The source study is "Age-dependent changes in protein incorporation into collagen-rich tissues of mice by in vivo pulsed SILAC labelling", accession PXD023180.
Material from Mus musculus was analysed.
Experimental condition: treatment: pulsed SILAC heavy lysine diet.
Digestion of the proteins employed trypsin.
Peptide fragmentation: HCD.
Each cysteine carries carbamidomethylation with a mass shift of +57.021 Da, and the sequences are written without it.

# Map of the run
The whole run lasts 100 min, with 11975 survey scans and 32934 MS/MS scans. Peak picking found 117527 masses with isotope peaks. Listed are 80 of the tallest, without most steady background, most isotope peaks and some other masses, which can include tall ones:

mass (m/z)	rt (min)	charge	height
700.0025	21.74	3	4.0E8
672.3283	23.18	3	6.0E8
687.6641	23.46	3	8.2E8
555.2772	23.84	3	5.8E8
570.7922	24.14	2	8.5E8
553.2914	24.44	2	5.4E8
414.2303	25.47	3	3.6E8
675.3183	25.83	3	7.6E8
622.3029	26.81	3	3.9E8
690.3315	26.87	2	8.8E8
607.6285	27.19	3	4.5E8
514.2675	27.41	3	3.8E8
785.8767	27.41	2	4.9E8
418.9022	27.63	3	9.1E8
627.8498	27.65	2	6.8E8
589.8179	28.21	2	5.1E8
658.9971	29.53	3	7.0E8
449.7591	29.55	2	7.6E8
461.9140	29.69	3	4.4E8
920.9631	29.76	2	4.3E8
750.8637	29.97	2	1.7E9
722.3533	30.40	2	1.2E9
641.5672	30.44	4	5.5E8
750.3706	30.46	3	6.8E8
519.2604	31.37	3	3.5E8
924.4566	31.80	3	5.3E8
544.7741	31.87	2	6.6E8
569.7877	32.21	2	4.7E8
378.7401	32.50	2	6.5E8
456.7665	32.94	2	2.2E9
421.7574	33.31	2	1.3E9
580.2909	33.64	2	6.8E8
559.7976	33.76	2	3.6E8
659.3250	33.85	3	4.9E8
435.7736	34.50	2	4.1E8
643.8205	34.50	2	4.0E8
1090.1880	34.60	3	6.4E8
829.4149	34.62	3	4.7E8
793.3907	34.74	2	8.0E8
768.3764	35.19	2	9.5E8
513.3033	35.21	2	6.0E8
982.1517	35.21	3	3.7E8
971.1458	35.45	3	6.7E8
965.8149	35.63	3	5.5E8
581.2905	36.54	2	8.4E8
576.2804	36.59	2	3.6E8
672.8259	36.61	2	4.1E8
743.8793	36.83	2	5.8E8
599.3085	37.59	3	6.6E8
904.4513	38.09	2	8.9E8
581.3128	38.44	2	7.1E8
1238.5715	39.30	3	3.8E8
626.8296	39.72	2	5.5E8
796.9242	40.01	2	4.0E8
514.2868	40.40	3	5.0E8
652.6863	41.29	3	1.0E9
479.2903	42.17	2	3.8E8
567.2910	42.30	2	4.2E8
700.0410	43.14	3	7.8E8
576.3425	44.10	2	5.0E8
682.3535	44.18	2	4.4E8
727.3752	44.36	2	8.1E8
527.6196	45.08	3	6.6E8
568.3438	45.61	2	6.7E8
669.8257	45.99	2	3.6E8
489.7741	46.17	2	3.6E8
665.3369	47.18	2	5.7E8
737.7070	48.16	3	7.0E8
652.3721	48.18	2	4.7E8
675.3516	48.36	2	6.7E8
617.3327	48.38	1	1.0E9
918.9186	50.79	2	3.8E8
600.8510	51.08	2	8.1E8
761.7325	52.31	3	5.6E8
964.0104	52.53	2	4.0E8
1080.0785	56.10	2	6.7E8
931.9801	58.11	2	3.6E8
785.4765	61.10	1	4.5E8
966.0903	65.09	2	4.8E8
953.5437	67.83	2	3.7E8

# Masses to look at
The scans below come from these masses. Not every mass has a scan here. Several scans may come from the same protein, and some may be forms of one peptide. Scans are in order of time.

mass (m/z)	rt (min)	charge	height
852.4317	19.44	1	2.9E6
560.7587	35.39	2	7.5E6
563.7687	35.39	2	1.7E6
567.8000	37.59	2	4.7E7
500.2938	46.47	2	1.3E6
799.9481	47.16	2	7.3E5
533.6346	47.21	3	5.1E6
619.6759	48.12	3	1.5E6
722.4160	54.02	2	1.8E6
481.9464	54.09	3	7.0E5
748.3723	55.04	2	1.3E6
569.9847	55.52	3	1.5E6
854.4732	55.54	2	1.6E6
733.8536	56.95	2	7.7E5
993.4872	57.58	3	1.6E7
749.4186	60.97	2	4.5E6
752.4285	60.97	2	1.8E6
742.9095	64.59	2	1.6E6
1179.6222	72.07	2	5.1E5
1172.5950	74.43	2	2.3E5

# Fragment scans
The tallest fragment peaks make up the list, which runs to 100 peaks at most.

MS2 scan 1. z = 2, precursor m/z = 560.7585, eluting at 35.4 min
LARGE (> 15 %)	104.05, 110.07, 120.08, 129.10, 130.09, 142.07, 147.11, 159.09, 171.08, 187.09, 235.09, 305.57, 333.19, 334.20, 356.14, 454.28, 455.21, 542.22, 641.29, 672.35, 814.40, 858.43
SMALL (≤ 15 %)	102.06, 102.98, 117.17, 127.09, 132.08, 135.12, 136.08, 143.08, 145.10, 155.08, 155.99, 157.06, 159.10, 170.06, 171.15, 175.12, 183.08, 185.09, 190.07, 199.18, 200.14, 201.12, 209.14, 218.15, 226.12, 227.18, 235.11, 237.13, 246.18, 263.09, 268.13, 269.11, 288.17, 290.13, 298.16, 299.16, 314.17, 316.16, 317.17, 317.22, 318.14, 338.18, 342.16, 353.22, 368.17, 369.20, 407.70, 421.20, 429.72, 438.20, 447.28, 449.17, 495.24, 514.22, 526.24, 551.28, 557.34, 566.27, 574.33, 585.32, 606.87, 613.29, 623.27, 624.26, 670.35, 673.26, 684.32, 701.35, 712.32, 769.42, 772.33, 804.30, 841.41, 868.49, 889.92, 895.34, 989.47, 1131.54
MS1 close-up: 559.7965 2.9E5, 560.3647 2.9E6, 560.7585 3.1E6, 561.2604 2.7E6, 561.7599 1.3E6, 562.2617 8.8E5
Peak labels: 104.05 = M immonium | 110.07 = H immonium | 129.10 = y1-H2O | 130.09 = y1-NH3 | 147.11 = y1 | 159.09 = W immonium | 200.14 = y2-H2O | 201.12 = y2-NH3 | 209.14 = internal HV-CO | 218.15 = y2 | 235.09 = a2 | 237.13 = internal HV | 263.09 = b2 | 269.11 = internal MH | 317.22 = y3 | 356.14 = internal SMH | 368.17 = internal MHV | 421.20 = y7-NH3++ | 429.72 = y7++ | 449.17 = b3 | 454.28 = y4 | 455.21 = internal SMHV | 495.24 = y8++ | 542.22 = internal WSMH | 585.32 = y5 | 672.35 = y6 | 804.30 = b6 | 858.43 = y7 | 989.47 = y8
Sequences that fit: {"MMWSMHVAK": 0.99}
Source protein: Nebulin (Neb, A0A571BF58)

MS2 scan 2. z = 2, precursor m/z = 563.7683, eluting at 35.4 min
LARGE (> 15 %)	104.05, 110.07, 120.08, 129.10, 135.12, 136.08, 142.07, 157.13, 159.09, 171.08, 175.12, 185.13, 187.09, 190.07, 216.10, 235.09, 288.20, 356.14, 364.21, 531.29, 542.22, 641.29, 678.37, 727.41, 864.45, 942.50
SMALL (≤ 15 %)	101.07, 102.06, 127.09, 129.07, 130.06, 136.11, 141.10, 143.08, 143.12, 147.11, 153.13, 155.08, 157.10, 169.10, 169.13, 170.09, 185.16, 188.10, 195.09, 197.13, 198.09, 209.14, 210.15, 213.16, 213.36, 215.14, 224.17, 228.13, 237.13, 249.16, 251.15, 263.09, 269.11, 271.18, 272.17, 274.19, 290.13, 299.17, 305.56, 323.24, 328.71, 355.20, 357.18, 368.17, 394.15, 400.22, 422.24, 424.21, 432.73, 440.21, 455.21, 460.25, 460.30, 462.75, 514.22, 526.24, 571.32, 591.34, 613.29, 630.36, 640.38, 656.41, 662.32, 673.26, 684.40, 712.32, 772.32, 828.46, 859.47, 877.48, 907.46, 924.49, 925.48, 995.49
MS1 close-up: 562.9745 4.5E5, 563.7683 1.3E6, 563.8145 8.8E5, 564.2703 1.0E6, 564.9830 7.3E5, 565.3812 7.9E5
Relative to scan 1, the neutral mass is about 6.02 Da heavier. Recurring here: that scan's b2. Shifted by that mass: scan 1's y1 to 153.13, y2 to 224.17, y3 to 323.24, y4 to 460.30, y5 to 591.34.
Peak labels: 104.05 = M immonium | 110.07 = H immonium | 135.12 = y1-H2O | 136.11 = y1-NH3 | 153.13 = y1 | 159.09 = W immonium | 224.17 = y2 | 235.09 = a2 | 263.09 = b2 | 323.24 = y3 | 356.14 = internal SMH | 368.17 = internal MHV | 424.21 = y7-NH3++ | 432.73 = y7++ | 455.21 = internal SMHV | 460.30 = y4 | 542.22 = internal WSMH | 591.34 = y5 | 678.37 = y6 | 864.45 = y7 | 995.49 = y8
Sequences that fit: {"MMWSMHVAK(+6)": 0.99}
Source protein: Nebulin (Neb, A0A571BF58)

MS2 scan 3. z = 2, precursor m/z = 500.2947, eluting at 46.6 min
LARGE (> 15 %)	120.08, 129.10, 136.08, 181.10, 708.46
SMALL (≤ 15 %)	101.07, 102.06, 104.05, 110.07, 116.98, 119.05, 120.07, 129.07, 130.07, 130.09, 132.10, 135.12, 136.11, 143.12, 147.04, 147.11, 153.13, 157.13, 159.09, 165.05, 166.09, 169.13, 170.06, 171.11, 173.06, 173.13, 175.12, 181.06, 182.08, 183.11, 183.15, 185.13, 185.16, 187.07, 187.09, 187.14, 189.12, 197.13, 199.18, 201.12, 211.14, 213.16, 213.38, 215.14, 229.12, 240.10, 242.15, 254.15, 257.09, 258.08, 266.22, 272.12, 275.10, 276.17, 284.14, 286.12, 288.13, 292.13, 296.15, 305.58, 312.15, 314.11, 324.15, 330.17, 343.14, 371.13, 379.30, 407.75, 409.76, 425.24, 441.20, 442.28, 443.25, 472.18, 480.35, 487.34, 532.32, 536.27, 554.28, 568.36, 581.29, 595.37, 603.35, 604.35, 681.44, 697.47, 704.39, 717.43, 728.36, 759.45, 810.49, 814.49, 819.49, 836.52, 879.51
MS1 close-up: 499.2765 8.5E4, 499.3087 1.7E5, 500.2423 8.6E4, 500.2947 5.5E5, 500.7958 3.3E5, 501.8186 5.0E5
Peak labels: 101.07 = Q immonium | 135.12 = y1-H2O | 136.08 = Y immonium | 136.11 = y1-NH3 | 153.13 = y1 | 266.22 = y2 | 275.10 = b2-NH3 | 292.13 = b2 | 312.15 = internal LDT-H2O | 330.17 = internal LDT | 379.30 = y3 | 409.76 = y7-H2O++ | 443.25 = internal LDTL | 480.35 = y4 | 595.37 = y5 | 708.46 = y6 | 819.49 = y7-NH3 | 836.52 = y7
Sequences that fit: {"YQLDTLLK(+6)": 0.99}
Source protein: Nebulin (Neb, A0A571BF58)

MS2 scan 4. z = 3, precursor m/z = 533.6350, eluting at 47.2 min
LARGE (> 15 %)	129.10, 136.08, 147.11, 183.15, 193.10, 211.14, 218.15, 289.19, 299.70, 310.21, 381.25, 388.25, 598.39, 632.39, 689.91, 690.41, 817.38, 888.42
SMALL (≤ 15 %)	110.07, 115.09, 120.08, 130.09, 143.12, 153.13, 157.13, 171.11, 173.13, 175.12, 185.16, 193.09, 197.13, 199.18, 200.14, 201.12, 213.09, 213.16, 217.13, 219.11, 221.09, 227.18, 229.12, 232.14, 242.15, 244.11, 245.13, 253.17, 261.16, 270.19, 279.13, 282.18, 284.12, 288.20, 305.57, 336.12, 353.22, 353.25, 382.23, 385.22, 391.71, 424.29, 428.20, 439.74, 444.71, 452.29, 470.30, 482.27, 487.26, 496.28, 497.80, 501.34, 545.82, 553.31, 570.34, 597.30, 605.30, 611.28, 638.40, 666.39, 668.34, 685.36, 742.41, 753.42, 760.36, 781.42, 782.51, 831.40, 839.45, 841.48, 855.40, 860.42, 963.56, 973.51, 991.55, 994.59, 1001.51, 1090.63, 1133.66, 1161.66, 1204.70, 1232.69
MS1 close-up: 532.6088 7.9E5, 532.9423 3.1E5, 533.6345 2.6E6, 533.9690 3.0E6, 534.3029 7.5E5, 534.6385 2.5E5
Peak labels: 129.10 = y1-H2O | 130.09 = y1-NH3 | 136.08 = Y immonium | 143.12 = internal VA-CO | 147.11 = y1 | 171.11 = internal VA | 183.15 = internal IP-CO | 185.16 = internal IV-CO | 193.10 = a2 | 200.14 = y2-H2O | 201.12 = y2-NH3 | 211.14 = internal IP | 213.09 = internal PD | 213.16 = internal IV | 218.15 = y2 | 221.09 = b2 | 229.12 = internal DL | 242.15 = internal VAA | 270.19 = internal LR | 282.18 = internal AIP | 284.12 = internal PDA | 289.19 = y3 | 299.70 = y6++ | 310.21 = internal PIV | 336.12 = b3 | 381.25 = internal PIVA | 385.22 = internal DLR | 388.25 = y4 | 444.71 = b8++ | 452.29 = internal PIVAA | 482.27 = internal DLRP | 497.80 = y10++ | 501.34 = y5 | 598.39 = y6 | 605.30 = b5 | 632.39 = y12++ | 689.91 = y13++ | 690.41 = y13++ isotope | 782.51 = y8 | 817.38 = b7 | 860.42 = a8 | 888.42 = b8 | 973.51 = a9 | 994.59 = y10 | 1001.51 = b9 | 1133.66 = y11-NH3
Sequences that fit: {"GYDLRPDAIPIVAAK": 0.99}
Source protein: Nebulin (Neb, A0A571BF58)

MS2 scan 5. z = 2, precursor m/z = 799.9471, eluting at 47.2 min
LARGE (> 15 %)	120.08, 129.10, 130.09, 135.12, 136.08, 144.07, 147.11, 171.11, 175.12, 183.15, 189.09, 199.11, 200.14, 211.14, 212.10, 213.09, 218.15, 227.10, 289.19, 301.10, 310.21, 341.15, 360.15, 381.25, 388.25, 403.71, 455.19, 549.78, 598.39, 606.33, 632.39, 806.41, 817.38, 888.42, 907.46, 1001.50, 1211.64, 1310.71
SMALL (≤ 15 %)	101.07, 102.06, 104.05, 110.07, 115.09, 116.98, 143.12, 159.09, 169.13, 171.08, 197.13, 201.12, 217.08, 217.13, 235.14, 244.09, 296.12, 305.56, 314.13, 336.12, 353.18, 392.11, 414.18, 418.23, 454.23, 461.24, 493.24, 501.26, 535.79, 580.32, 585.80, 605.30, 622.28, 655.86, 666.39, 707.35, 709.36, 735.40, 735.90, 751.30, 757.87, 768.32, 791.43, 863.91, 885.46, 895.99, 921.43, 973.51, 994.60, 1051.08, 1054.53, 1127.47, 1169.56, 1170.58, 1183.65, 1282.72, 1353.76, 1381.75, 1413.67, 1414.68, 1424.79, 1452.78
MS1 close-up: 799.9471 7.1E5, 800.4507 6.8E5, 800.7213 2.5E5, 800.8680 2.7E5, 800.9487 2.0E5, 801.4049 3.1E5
Same neutral mass as scan 4, in a different charge state and at about the same time. The peaks in common include that scan's b9, y1, y2, y3, y4, y6, y10 and y12++.
Peak labels: 129.10 = y1-H2O | 130.09 = y1-NH3 | 136.08 = Y immonium | 147.11 = y1 | 200.14 = y2-H2O | 201.12 = y2-NH3 | 218.15 = y2 | 289.19 = y3 | 310.21 = internal PIV | 336.12 = b3 | 381.25 = internal PIVA | 388.25 = y4 | 501.26 = b9++ | 549.78 = b10++ | 598.39 = y6 | 605.30 = b5 | 606.33 = b11++ | 632.39 = y12++ | 655.86 = b12++ | 791.43 = precursor-NH3++ | 817.38 = b7 | 888.42 = b8 | 973.51 = a9 | 994.60 = y10 | 1001.50 = b9 | 1183.65 = a11 | 1211.64 = b11 | 1282.72 = a12 | 1310.71 = b12 | 1353.76 = a13 | 1381.75 = b13 | 1424.79 = a14 | 1452.78 = b14
Sequences that fit: {"GYDLRPDAIPIVAAK": 0.99}
Source protein: Nebulin (Neb, A0A571BF58)

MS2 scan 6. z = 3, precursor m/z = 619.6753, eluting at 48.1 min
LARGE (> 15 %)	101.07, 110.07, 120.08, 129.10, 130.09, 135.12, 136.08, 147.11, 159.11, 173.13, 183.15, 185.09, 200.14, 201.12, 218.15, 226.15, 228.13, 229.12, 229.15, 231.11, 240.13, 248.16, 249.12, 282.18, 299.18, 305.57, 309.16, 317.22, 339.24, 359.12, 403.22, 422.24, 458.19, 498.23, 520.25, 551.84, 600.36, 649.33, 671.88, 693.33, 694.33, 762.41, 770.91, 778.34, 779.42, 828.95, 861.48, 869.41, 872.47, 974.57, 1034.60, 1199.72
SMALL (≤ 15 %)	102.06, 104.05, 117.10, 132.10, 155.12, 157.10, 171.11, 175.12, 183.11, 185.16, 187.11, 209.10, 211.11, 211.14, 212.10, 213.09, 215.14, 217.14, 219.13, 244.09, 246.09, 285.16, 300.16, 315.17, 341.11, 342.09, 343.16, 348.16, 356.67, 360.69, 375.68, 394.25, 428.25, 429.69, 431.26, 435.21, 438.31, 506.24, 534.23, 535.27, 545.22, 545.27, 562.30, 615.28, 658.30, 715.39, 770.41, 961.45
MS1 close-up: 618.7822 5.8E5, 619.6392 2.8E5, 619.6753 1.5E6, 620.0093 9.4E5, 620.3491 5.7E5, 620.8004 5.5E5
Peak labels: 101.07 = Q immonium | 104.05 = M immonium | 129.10 = y1-H2O | 130.09 = y1-NH3 | 147.11 = y1 | 159.11 = y3++ | 171.11 = internal VA | 173.13 = a2 | 183.11 = b2-H2O | 185.09 = internal DP-CO | 187.11 = internal SV | 200.14 = y2-H2O | 201.12 = b2 | 213.09 = internal DP | 218.15 = y2 | 226.15 = internal PK | 228.13 = internal VQ | 244.09 = internal QD | 246.09 = internal MN | 282.18 = b3-H2O | 285.16 = internal NVA | 315.17 = internal SVQ | 317.22 = y3 | 339.24 = internal PKL | 343.16 = internal VQD | 359.12 = internal QDD | 422.24 = y8-H2O++ | 428.25 = b4 | 431.26 = y4 | 438.31 = internal PKLV | 458.19 = internal VQDD | 545.27 = y5-NH3 | 551.84 = y10++ | 562.30 = y5 | 600.36 = y11++ | 649.33 = y6 | 658.30 = b6 | 715.39 = y13++ | 762.41 = y7 | 770.41 = y14-H2O++ | 770.91 = b14++ | 779.42 = y14++ | 828.95 = y15++ | 861.48 = y8 | 872.47 = y16++ | 974.57 = y9 | 1199.72 = y11
Sequences that fit: {"LSVQDDPKLVLSMNVAK": 0.99}
Source protein: Nebulin (Neb, A0A571BF58)

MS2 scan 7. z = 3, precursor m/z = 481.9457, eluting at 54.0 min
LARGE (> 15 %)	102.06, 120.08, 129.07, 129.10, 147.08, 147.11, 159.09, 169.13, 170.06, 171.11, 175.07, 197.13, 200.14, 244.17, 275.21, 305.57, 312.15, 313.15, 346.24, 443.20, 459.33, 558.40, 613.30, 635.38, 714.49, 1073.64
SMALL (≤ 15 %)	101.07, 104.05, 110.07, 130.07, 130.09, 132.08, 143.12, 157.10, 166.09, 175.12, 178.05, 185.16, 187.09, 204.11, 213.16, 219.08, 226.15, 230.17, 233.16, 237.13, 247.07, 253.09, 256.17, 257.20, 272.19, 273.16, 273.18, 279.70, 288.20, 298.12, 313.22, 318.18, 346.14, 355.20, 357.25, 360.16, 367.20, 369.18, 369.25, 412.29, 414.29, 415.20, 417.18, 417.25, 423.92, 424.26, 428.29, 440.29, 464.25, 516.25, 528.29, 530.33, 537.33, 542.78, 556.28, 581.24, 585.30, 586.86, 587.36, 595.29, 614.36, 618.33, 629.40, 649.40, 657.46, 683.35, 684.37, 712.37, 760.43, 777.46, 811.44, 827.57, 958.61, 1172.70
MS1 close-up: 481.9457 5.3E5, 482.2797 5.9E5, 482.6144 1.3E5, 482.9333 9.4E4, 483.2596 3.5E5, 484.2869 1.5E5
Peak labels: 104.05 = M immonium | 129.10 = y1-H2O | 130.09 = y1-NH3 | 147.08 = a2 | 147.11 = y1 | 175.07 = b2 | 230.17 = y4++ | 256.17 = internal GVV | 257.20 = y2-H2O | 275.21 = y2 | 279.70 = y5++ | 312.15 = internal PVD | 313.22 = internal LAK | 346.14 = internal VDM | 346.24 = y3 | 360.16 = internal DML | 369.25 = internal LGVV | 412.29 = internal VLAK | 414.29 = y8++ | 417.18 = internal DMLG | 423.92 = y12+++ | 424.26 = y12+++ isotope | 443.20 = internal PVDM | 459.33 = y4 | 537.33 = y10++ | 556.28 = internal PVDML | 558.40 = y5 | 586.86 = y11++ | 587.36 = y11++ isotope | 613.30 = internal PVDMLG | 635.38 = y12++ | 657.46 = y6 | 714.49 = y7 | 827.57 = y8 | 958.61 = y9 | 1073.64 = y10 | 1172.70 = y11
Sequences that fit: {"SSPVDMLGVVLAKK": 0.99}
Source protein: Nebulin (Neb, A0A571BF58)

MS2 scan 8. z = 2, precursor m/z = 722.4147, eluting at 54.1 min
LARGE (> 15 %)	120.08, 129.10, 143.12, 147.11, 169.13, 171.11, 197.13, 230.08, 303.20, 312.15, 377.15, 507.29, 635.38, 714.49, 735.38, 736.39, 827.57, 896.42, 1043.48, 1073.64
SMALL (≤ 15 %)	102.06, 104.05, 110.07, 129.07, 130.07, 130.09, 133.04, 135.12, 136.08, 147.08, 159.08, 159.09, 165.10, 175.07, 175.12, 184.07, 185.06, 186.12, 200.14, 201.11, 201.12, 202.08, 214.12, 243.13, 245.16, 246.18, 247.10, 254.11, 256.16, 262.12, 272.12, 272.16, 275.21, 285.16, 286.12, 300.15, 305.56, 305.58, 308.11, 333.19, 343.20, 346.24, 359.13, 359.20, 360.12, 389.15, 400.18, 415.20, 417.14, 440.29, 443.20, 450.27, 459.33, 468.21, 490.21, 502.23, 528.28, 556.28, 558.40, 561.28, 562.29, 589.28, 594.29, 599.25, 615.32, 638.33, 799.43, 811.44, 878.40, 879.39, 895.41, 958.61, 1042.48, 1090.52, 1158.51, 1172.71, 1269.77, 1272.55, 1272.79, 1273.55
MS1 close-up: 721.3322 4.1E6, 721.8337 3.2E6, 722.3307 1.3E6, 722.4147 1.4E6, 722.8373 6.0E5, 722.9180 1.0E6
The same neutral mass as scan 7, at another charge and at about the same time. The peaks in common include scan 7's y4, y5, y7, y8, y9, y10, y11 and y12++.
Peak labels: 104.05 = M immonium | 129.10 = y1-H2O | 130.09 = y1-NH3 | 147.08 = a2 | 147.11 = y1 | 175.07 = b2 | 254.11 = b3-H2O | 256.16 = internal GVV | 272.12 = b3 | 275.21 = y2 | 312.15 = internal PVD | 346.24 = y3 | 443.20 = internal PVDM | 459.33 = y4 | 468.21 = b5-H2O | 556.28 = internal PVDML | 558.40 = y5 | 599.25 = b6-H2O | 635.38 = y12++ | 714.49 = y7 | 827.57 = y8 | 958.61 = y9 | 1073.64 = y10 | 1172.71 = y11 | 1269.77 = y12
Sequences that fit: {"SSPVDMLGVVLAKK": 0.99}
Source protein: Nebulin (Neb, A0A571BF58)

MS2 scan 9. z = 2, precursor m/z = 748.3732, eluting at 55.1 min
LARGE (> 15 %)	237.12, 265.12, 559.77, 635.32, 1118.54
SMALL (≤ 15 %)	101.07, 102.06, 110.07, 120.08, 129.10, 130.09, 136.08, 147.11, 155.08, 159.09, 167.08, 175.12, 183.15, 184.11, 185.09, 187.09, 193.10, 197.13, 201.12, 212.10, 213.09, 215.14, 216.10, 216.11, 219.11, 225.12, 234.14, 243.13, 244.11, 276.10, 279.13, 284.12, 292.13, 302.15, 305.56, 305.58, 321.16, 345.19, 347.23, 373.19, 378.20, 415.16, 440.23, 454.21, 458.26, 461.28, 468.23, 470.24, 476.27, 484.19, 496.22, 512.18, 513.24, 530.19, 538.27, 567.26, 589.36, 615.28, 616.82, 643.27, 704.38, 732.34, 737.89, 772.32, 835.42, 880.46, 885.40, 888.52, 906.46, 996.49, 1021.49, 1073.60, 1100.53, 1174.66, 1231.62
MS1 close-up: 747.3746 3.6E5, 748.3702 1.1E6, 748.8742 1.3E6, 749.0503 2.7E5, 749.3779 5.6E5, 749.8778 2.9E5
Peak labels: 102.06 = E immonium | 129.10 = y1-H2O | 130.09 = y1-NH3 | 136.08 = Y immonium | 147.11 = y1 | 185.09 = internal PD-CO | 201.12 = internal LS | 213.09 = internal PD | 215.14 = internal LE-CO | 225.12 = internal LE-H2O | 234.14 = y2 | 237.12 = a2 | 243.13 = internal LE | 265.12 = b2 | 284.12 = internal PDA | 347.23 = y3 | 378.20 = b3 | 415.16 = internal PDAM | 458.26 = y4-H2O | 476.27 = y4 | 530.19 = internal PDAMD | 559.77 = y10++ | 589.36 = y5 | 643.27 = internal PDAMDL | 704.38 = y6 | 835.42 = y7 | 906.46 = y8 | 1021.49 = y9 | 1100.53 = y10-H2O | 1118.54 = y10 | 1231.62 = y11
Sequences that fit: {"TYLPDAMDLELSK": 0.99}
Source protein: Nebulin (Neb, A0A571BF58)

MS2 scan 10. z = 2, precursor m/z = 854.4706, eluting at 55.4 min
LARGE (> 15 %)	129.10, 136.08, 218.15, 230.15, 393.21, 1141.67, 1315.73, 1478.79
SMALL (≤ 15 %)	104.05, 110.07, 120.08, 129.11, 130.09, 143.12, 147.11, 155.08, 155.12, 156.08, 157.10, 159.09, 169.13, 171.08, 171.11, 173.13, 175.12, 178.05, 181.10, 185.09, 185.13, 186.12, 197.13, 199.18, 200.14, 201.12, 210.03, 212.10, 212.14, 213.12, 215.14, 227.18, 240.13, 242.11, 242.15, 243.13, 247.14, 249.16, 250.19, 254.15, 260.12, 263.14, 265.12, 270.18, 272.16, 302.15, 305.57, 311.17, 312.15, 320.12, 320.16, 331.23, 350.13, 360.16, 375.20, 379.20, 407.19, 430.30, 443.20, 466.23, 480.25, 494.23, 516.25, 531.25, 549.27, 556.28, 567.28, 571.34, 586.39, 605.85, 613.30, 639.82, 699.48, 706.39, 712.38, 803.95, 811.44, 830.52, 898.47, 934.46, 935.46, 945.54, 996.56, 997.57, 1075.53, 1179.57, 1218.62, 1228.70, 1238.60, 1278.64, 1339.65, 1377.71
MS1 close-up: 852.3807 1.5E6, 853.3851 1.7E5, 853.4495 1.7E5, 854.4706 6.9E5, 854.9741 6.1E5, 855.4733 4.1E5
Peak labels: 104.05 = M immonium | 129.10 = y1-H2O | 130.09 = y1-NH3 | 136.08 = Y immonium | 143.12 = internal LG-CO | 147.11 = y1 | 157.10 = internal GV | 169.13 = internal PV-CO | 171.11 = internal LG | 185.09 = internal SP | 185.13 = internal LA | 197.13 = internal PV | 200.14 = y2-H2O | 201.12 = y2-NH3 | 212.14 = b2-H2O | 213.12 = b2-NH3 | 218.15 = y2 | 230.15 = b2 | 270.18 = internal LGV | 312.15 = internal PVD | 331.23 = y3 | 360.16 = internal DML | 375.20 = b3-H2O | 379.20 = internal KYS | 393.21 = b3 | 430.30 = y4 | 443.20 = internal PVDM | 466.23 = internal KYSS | 480.25 = b4 | 549.27 = b5-H2O | 556.28 = internal PVDML | 567.28 = b5 | 571.34 = y11++ | 586.39 = y6 | 605.85 = y12-H2O++ | 613.30 = internal PVDMLG | 639.82 = b12++ | 699.48 = y7 | 803.95 = y15++ | 830.52 = y8 | 945.54 = y9 | 1141.67 = y11 | 1179.57 = b11 | 1228.70 = y12 | 1278.64 = b12 | 1315.73 = y13 | 1377.71 = b13 | 1478.79 = y14
Sequences that fit: {"TKYSSPVDMLGVVLAK": 0.99}
Source protein: Nebulin (Neb, A0A571BF58)

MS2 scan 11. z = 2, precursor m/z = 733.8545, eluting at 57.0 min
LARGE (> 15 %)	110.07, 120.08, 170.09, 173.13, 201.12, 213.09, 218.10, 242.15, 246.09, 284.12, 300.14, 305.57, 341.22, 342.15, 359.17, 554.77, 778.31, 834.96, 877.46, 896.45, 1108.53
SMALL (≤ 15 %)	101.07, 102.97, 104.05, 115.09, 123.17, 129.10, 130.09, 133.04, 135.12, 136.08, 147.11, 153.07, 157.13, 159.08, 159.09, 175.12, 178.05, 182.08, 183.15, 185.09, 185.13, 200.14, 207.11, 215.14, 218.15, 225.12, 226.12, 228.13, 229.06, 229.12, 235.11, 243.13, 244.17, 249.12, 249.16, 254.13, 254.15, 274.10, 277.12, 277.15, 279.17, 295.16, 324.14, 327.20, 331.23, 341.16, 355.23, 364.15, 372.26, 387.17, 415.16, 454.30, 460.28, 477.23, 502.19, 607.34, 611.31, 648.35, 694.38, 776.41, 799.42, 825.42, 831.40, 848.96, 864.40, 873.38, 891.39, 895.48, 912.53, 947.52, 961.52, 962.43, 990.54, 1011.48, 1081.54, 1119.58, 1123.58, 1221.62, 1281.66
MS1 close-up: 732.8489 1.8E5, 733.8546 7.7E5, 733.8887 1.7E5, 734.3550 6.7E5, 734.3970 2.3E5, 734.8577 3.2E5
Peak labels: 104.05 = M immonium | 120.08 = F immonium | 129.10 = y1-H2O | 130.09 = y1-NH3 | 147.11 = y1 | 157.13 = internal LA-CO | 185.09 = internal PD-CO | 185.13 = internal LA | 200.14 = y2-H2O | 201.12 = y2-NH3 | 207.11 = internal SF-CO | 213.09 = internal PD | 215.14 = internal EL-CO | 218.10 = a2 | 218.15 = y2 | 225.12 = internal EL-H2O | 229.06 = b2-NH3 | 235.11 = internal SF | 243.13 = internal EL | 246.09 = b2 | 249.12 = internal FE-CO | 277.12 = internal FE | 284.12 = internal PDA | 331.23 = y3 | 341.16 = b3-H2O | 342.15 = b3-NH3 | 359.17 = b3 | 364.15 = internal SFE | 415.16 = internal PDAM | 460.28 = y4 | 477.23 = internal SFEL | 502.19 = internal PDAMS | 554.77 = y10++ | 607.34 = y5 | 611.31 = y11++ | 694.38 = y6 | 825.42 = y7 | 896.45 = y8 | 1011.48 = y9 | 1108.53 = y10 | 1221.62 = y11
Sequences that fit: {"NMLPDAMSFELAK": 0.99}
Source protein: Nebulin (Neb, A0A571BF58)

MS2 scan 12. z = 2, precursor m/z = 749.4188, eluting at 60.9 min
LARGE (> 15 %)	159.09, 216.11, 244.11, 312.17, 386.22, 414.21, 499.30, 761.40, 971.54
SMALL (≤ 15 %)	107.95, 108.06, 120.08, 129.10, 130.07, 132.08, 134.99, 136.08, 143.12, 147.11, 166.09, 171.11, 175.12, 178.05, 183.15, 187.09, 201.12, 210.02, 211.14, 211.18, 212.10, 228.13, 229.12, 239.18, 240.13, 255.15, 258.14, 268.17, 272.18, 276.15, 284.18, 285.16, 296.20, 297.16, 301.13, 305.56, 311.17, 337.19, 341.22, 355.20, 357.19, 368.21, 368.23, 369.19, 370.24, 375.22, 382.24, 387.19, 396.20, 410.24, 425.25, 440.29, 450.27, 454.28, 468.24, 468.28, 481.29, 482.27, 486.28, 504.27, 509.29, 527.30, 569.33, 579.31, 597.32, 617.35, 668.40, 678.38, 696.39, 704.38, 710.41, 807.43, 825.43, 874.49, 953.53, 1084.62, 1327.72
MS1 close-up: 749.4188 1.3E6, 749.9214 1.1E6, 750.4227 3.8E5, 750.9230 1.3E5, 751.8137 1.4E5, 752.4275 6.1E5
Peak labels: 129.10 = y1-H2O | 143.12 = a2 | 147.11 = y1 | 159.09 = W immonium | 171.11 = b2 | 183.15 = internal IP-CO | 201.12 = internal SL | 211.14 = internal IP | 216.11 = internal GW-CO | 228.13 = b3 | 229.12 = internal EV | 244.11 = internal GW | 258.14 = y2-H2O | 268.17 = internal PIG | 276.15 = y2 | 355.20 = internal PIGS | 357.19 = internal IGW | 375.22 = y3 | 386.22 = a4 | 387.19 = internal GSLE | 396.20 = b4-H2O | 414.21 = b4 | 468.28 = internal PIGSL | 486.28 = y9++ | 499.30 = a5 | 504.27 = y4 | 509.29 = b5-H2O | 527.30 = b5 | 597.32 = internal PIGSLE | 617.35 = y5 | 704.38 = y6 | 761.40 = y7 | 874.49 = y8 | 953.53 = y9-H2O | 971.54 = y9 | 1084.62 = y10 | 1327.72 = y12
Sequences that fit: {"GIGWIPIGSLEVEK": 0.99}
Source protein: Nebulin (Neb, A0A571BF58)

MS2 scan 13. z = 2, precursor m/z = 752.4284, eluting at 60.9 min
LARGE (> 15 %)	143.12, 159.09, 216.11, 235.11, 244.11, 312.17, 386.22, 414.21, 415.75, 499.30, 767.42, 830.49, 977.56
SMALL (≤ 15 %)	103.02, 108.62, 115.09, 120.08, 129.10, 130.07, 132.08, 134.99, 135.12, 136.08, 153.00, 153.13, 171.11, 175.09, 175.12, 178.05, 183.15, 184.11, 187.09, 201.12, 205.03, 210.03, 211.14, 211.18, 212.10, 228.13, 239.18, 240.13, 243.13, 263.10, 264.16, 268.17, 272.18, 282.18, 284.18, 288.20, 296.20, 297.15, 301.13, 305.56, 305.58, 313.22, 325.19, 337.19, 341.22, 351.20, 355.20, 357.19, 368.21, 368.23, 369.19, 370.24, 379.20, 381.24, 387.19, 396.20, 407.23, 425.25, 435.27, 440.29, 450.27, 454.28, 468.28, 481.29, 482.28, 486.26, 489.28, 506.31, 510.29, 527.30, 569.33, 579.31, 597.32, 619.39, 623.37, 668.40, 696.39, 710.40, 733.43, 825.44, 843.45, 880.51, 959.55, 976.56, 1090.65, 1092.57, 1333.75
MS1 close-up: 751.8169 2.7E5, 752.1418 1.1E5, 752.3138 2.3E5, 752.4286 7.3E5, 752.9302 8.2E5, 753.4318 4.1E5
Compared with scan 12, this peptide measures about 6.02 Da heavier. Recurring here: scan 12's b2, b3, b4 and b5. Moved by the same mass: that scan's y1 to 153.13, y2 to 282.18, y3 to 381.24, y4 to 510.29, y5 to 623.37.
Peak labels: 135.12 = y1-H2O | 143.12 = a2 | 153.13 = y1 | 159.09 = W immonium | 171.11 = b2 | 228.13 = b3 | 264.16 = y2-H2O | 268.17 = internal PIG | 282.18 = y2 | 355.20 = internal PIGS | 357.19 = internal IGW | 381.24 = y3 | 386.22 = a4 | 387.19 = internal GSLE | 396.20 = b4-H2O | 414.21 = b4 | 468.28 = internal PIGSL | 489.28 = y9++ | 499.30 = a5 | 510.29 = y4 | 527.30 = b5 | 597.32 = internal PIGSLE | 623.37 = y5 | 710.40 = y6 | 767.42 = y7 | 880.51 = y8 | 959.55 = y9-H2O | 976.56 = b10-H2O | 977.56 = y9 | 1090.65 = y10 | 1333.75 = y12
Sequences that fit: {"GIGWIPIGSLEVEK(+6)": 0.99}
Source protein: Nebulin (Neb, A0A571BF58)

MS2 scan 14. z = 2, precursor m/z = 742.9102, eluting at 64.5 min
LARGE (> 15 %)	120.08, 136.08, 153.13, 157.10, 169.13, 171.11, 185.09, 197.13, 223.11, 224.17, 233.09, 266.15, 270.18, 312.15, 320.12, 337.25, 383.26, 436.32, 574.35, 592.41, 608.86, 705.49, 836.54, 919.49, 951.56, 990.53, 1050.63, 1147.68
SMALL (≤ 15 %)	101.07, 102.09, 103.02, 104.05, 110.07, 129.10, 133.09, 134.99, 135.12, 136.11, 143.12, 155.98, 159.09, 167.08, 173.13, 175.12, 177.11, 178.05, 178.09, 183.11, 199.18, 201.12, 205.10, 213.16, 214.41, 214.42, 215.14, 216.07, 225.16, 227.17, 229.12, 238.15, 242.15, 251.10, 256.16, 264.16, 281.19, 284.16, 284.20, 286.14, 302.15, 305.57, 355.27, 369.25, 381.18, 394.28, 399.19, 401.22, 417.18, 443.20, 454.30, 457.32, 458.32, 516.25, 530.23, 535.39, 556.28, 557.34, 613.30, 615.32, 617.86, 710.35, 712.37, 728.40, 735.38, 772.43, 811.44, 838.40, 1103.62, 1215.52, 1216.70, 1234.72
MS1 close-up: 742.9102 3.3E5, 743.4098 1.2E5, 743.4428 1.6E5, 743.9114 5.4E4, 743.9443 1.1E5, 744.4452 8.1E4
Peak labels: 104.05 = M immonium | 129.10 = internal GV-CO | 135.12 = y1-H2O | 136.08 = Y immonium | 136.11 = y1-NH3 | 143.12 = internal LG-CO | 153.13 = y1 | 157.10 = internal GV | 167.08 = internal SP-H2O | 169.13 = internal PV-CO | 171.11 = internal LG | 185.09 = internal SP | 197.13 = internal PV | 213.16 = internal VL | 223.11 = a2 | 224.17 = y2 | 233.09 = b2-H2O | 251.10 = b2 | 256.16 = internal GVV | 266.15 = internal SPV-H2O | 270.18 = internal LGV | 284.16 = internal SPV | 284.20 = internal VLA | 312.15 = internal PVD | 320.12 = b3-H2O | 337.25 = y3 | 369.25 = internal LGVV | 383.26 = internal VVLA | 399.19 = internal SPVD | 401.22 = internal MLGV | 417.18 = b4-H2O | 436.32 = y4 | 443.20 = internal PVDM | 516.25 = b5-H2O | 535.39 = y5 | 556.28 = internal PVDML | 574.35 = y11++ | 592.41 = y6 | 608.86 = y12-H2O++ | 613.30 = internal PVDMLG | 617.86 = y12++ | 705.49 = y7 | 836.54 = y8 | 951.56 = y9 | 1050.63 = y10 | 1147.68 = y11 | 1216.70 = y12-H2O | 1234.72 = y12
Sequences that fit: {"YSSPVDMLGVVLAK(+6)": 0.99}
Source protein: Nebulin (Neb, A0A571BF58)

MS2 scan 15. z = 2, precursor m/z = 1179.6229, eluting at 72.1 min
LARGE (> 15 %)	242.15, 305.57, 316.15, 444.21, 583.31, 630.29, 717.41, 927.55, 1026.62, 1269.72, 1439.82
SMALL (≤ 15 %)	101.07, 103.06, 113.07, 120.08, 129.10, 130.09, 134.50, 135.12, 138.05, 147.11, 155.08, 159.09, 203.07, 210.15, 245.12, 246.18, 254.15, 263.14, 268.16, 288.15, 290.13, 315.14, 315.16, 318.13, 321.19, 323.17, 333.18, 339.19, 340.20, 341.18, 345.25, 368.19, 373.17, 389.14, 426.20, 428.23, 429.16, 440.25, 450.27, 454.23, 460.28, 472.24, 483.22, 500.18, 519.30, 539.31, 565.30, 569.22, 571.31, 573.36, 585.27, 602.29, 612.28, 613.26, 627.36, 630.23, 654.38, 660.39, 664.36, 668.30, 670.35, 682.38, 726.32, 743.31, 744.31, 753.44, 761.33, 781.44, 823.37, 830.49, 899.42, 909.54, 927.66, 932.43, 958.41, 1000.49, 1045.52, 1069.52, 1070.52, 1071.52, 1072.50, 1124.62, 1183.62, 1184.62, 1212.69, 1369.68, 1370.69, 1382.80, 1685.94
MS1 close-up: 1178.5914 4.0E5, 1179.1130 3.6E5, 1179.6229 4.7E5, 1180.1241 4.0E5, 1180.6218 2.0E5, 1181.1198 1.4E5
Peak labels: 101.07 = Q immonium | 129.10 = y1-H2O | 130.09 = y1-NH3 | 147.11 = y1 | 159.09 = W immonium | 203.07 = b2 | 242.15 = internal LQ | 246.18 = y2 | 268.16 = internal PIG | 288.15 = a3 | 290.13 = internal WM-CO | 315.14 = internal QW | 316.15 = b3 | 318.13 = internal WM | 345.25 = y3 | 373.17 = internal GSLD | 426.20 = b4-H2O | 428.23 = internal LQW | 444.21 = b4 | 460.28 = y4 | 573.36 = y5 | 583.31 = internal PIGSLD | 602.29 = a5 | 612.28 = b5-H2O | 613.26 = b5-NH3 | 630.29 = b5 | 660.39 = y6 | 717.41 = y7 | 743.31 = b6-H2O | 744.31 = b6-NH3 | 761.33 = b6 | 830.49 = y8 | 899.42 = b7-H2O | 909.54 = y9-H2O | 927.55 = y9 | 1026.62 = y10 | 1069.52 = b9-H2O | 1070.52 = b9-H2O isotope | 1212.69 = y11 | 1269.72 = y12 | 1382.80 = y13 | 1439.82 = y14
Sequences that fit: {"SDLQWMRGIGWVPIGSLDVVK via the M+2 peak": 0.90}
Source protein: Nebulin (Neb, A0A571BF58)

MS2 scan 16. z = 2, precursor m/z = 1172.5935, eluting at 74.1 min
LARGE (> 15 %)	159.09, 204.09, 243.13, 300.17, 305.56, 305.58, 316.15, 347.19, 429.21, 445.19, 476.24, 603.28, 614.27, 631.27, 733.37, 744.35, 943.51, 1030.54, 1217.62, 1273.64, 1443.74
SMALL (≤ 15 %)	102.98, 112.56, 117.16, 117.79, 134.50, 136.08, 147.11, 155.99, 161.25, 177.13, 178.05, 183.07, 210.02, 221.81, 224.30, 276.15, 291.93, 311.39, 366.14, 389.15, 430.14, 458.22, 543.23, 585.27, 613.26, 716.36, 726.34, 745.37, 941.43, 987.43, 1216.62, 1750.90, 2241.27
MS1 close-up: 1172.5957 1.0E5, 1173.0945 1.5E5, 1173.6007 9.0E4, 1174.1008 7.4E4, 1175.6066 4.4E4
Peak labels: 147.11 = y1 | 159.09 = W immonium | 243.13 = internal LE | 276.15 = y2 | 300.17 = internal WL | 316.15 = b3 | 347.19 = y3 | 429.21 = internal LEW | 445.19 = b4 | 458.22 = y4-H2O | 476.24 = y4 | 603.28 = a5 | 613.26 = b5-H2O | 614.27 = b5-H2O isotope | 631.27 = b5 | 716.36 = a6 | 726.34 = b6-H2O | 733.37 = y7 | 744.35 = b6 | 943.51 = y9 | 1030.54 = y10 | 1216.62 = y11 | 1217.62 = y11 isotope | 1273.64 = y12 | 1443.74 = y14
Sequences that fit: {"SDLEWLRGIGWSPLGSLEAEK via the M+1 peak": 0.90}
Source protein: Nebulin (Neb, A0A571BF58)

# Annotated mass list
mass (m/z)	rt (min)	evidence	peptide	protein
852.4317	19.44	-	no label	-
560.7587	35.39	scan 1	MMWSMHVAK	Neb
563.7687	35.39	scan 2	MMWSMHVAK(+6)	Neb
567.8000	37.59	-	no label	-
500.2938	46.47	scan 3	YQLDTLLK(+6)	Neb
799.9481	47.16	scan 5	GYDLRPDAIPIVAAK	Neb
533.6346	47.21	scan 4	GYDLRPDAIPIVAAK	Neb
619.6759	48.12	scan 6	LSVQDDPKLVLSMNVAK	Neb
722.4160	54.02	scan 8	SSPVDMLGVVLAKK	Neb
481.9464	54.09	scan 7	SSPVDMLGVVLAKK	Neb
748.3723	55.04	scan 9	TYLPDAMDLELSK	Neb
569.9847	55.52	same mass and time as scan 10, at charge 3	TKYSSPVDMLGVVLAK	Neb
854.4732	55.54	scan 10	TKYSSPVDMLGVVLAK	Neb
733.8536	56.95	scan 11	NMLPDAMSFELAK	Neb
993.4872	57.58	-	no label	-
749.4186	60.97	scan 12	GIGWIPIGSLEVEK	Neb
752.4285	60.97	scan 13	GIGWIPIGSLEVEK(+6)	Neb
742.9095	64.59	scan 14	YSSPVDMLGVVLAK(+6)	Neb
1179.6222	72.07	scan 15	SDLQWMRGIGWVPIGSLDVVK via the M+2 peak	Neb
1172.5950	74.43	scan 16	SDLEWLRGIGWSPLGSLEAEK via the M+1 peak	Neb

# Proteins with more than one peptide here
- Scans 1, 2, 3, 4, 5, 6, 7, 8, 9, 10, 11, 12, 13, 14, 15 and 16: 12 peptides of Nebulin (Neb, A0A571BF58). These scans cover residues 650-657, 1164-1176, 1441-1454, 1546-1560, 1896-1908, 2318-2334, 2409-2429, 2569-2577, 2593-2609 and 3138-3158 of its 7523 residues.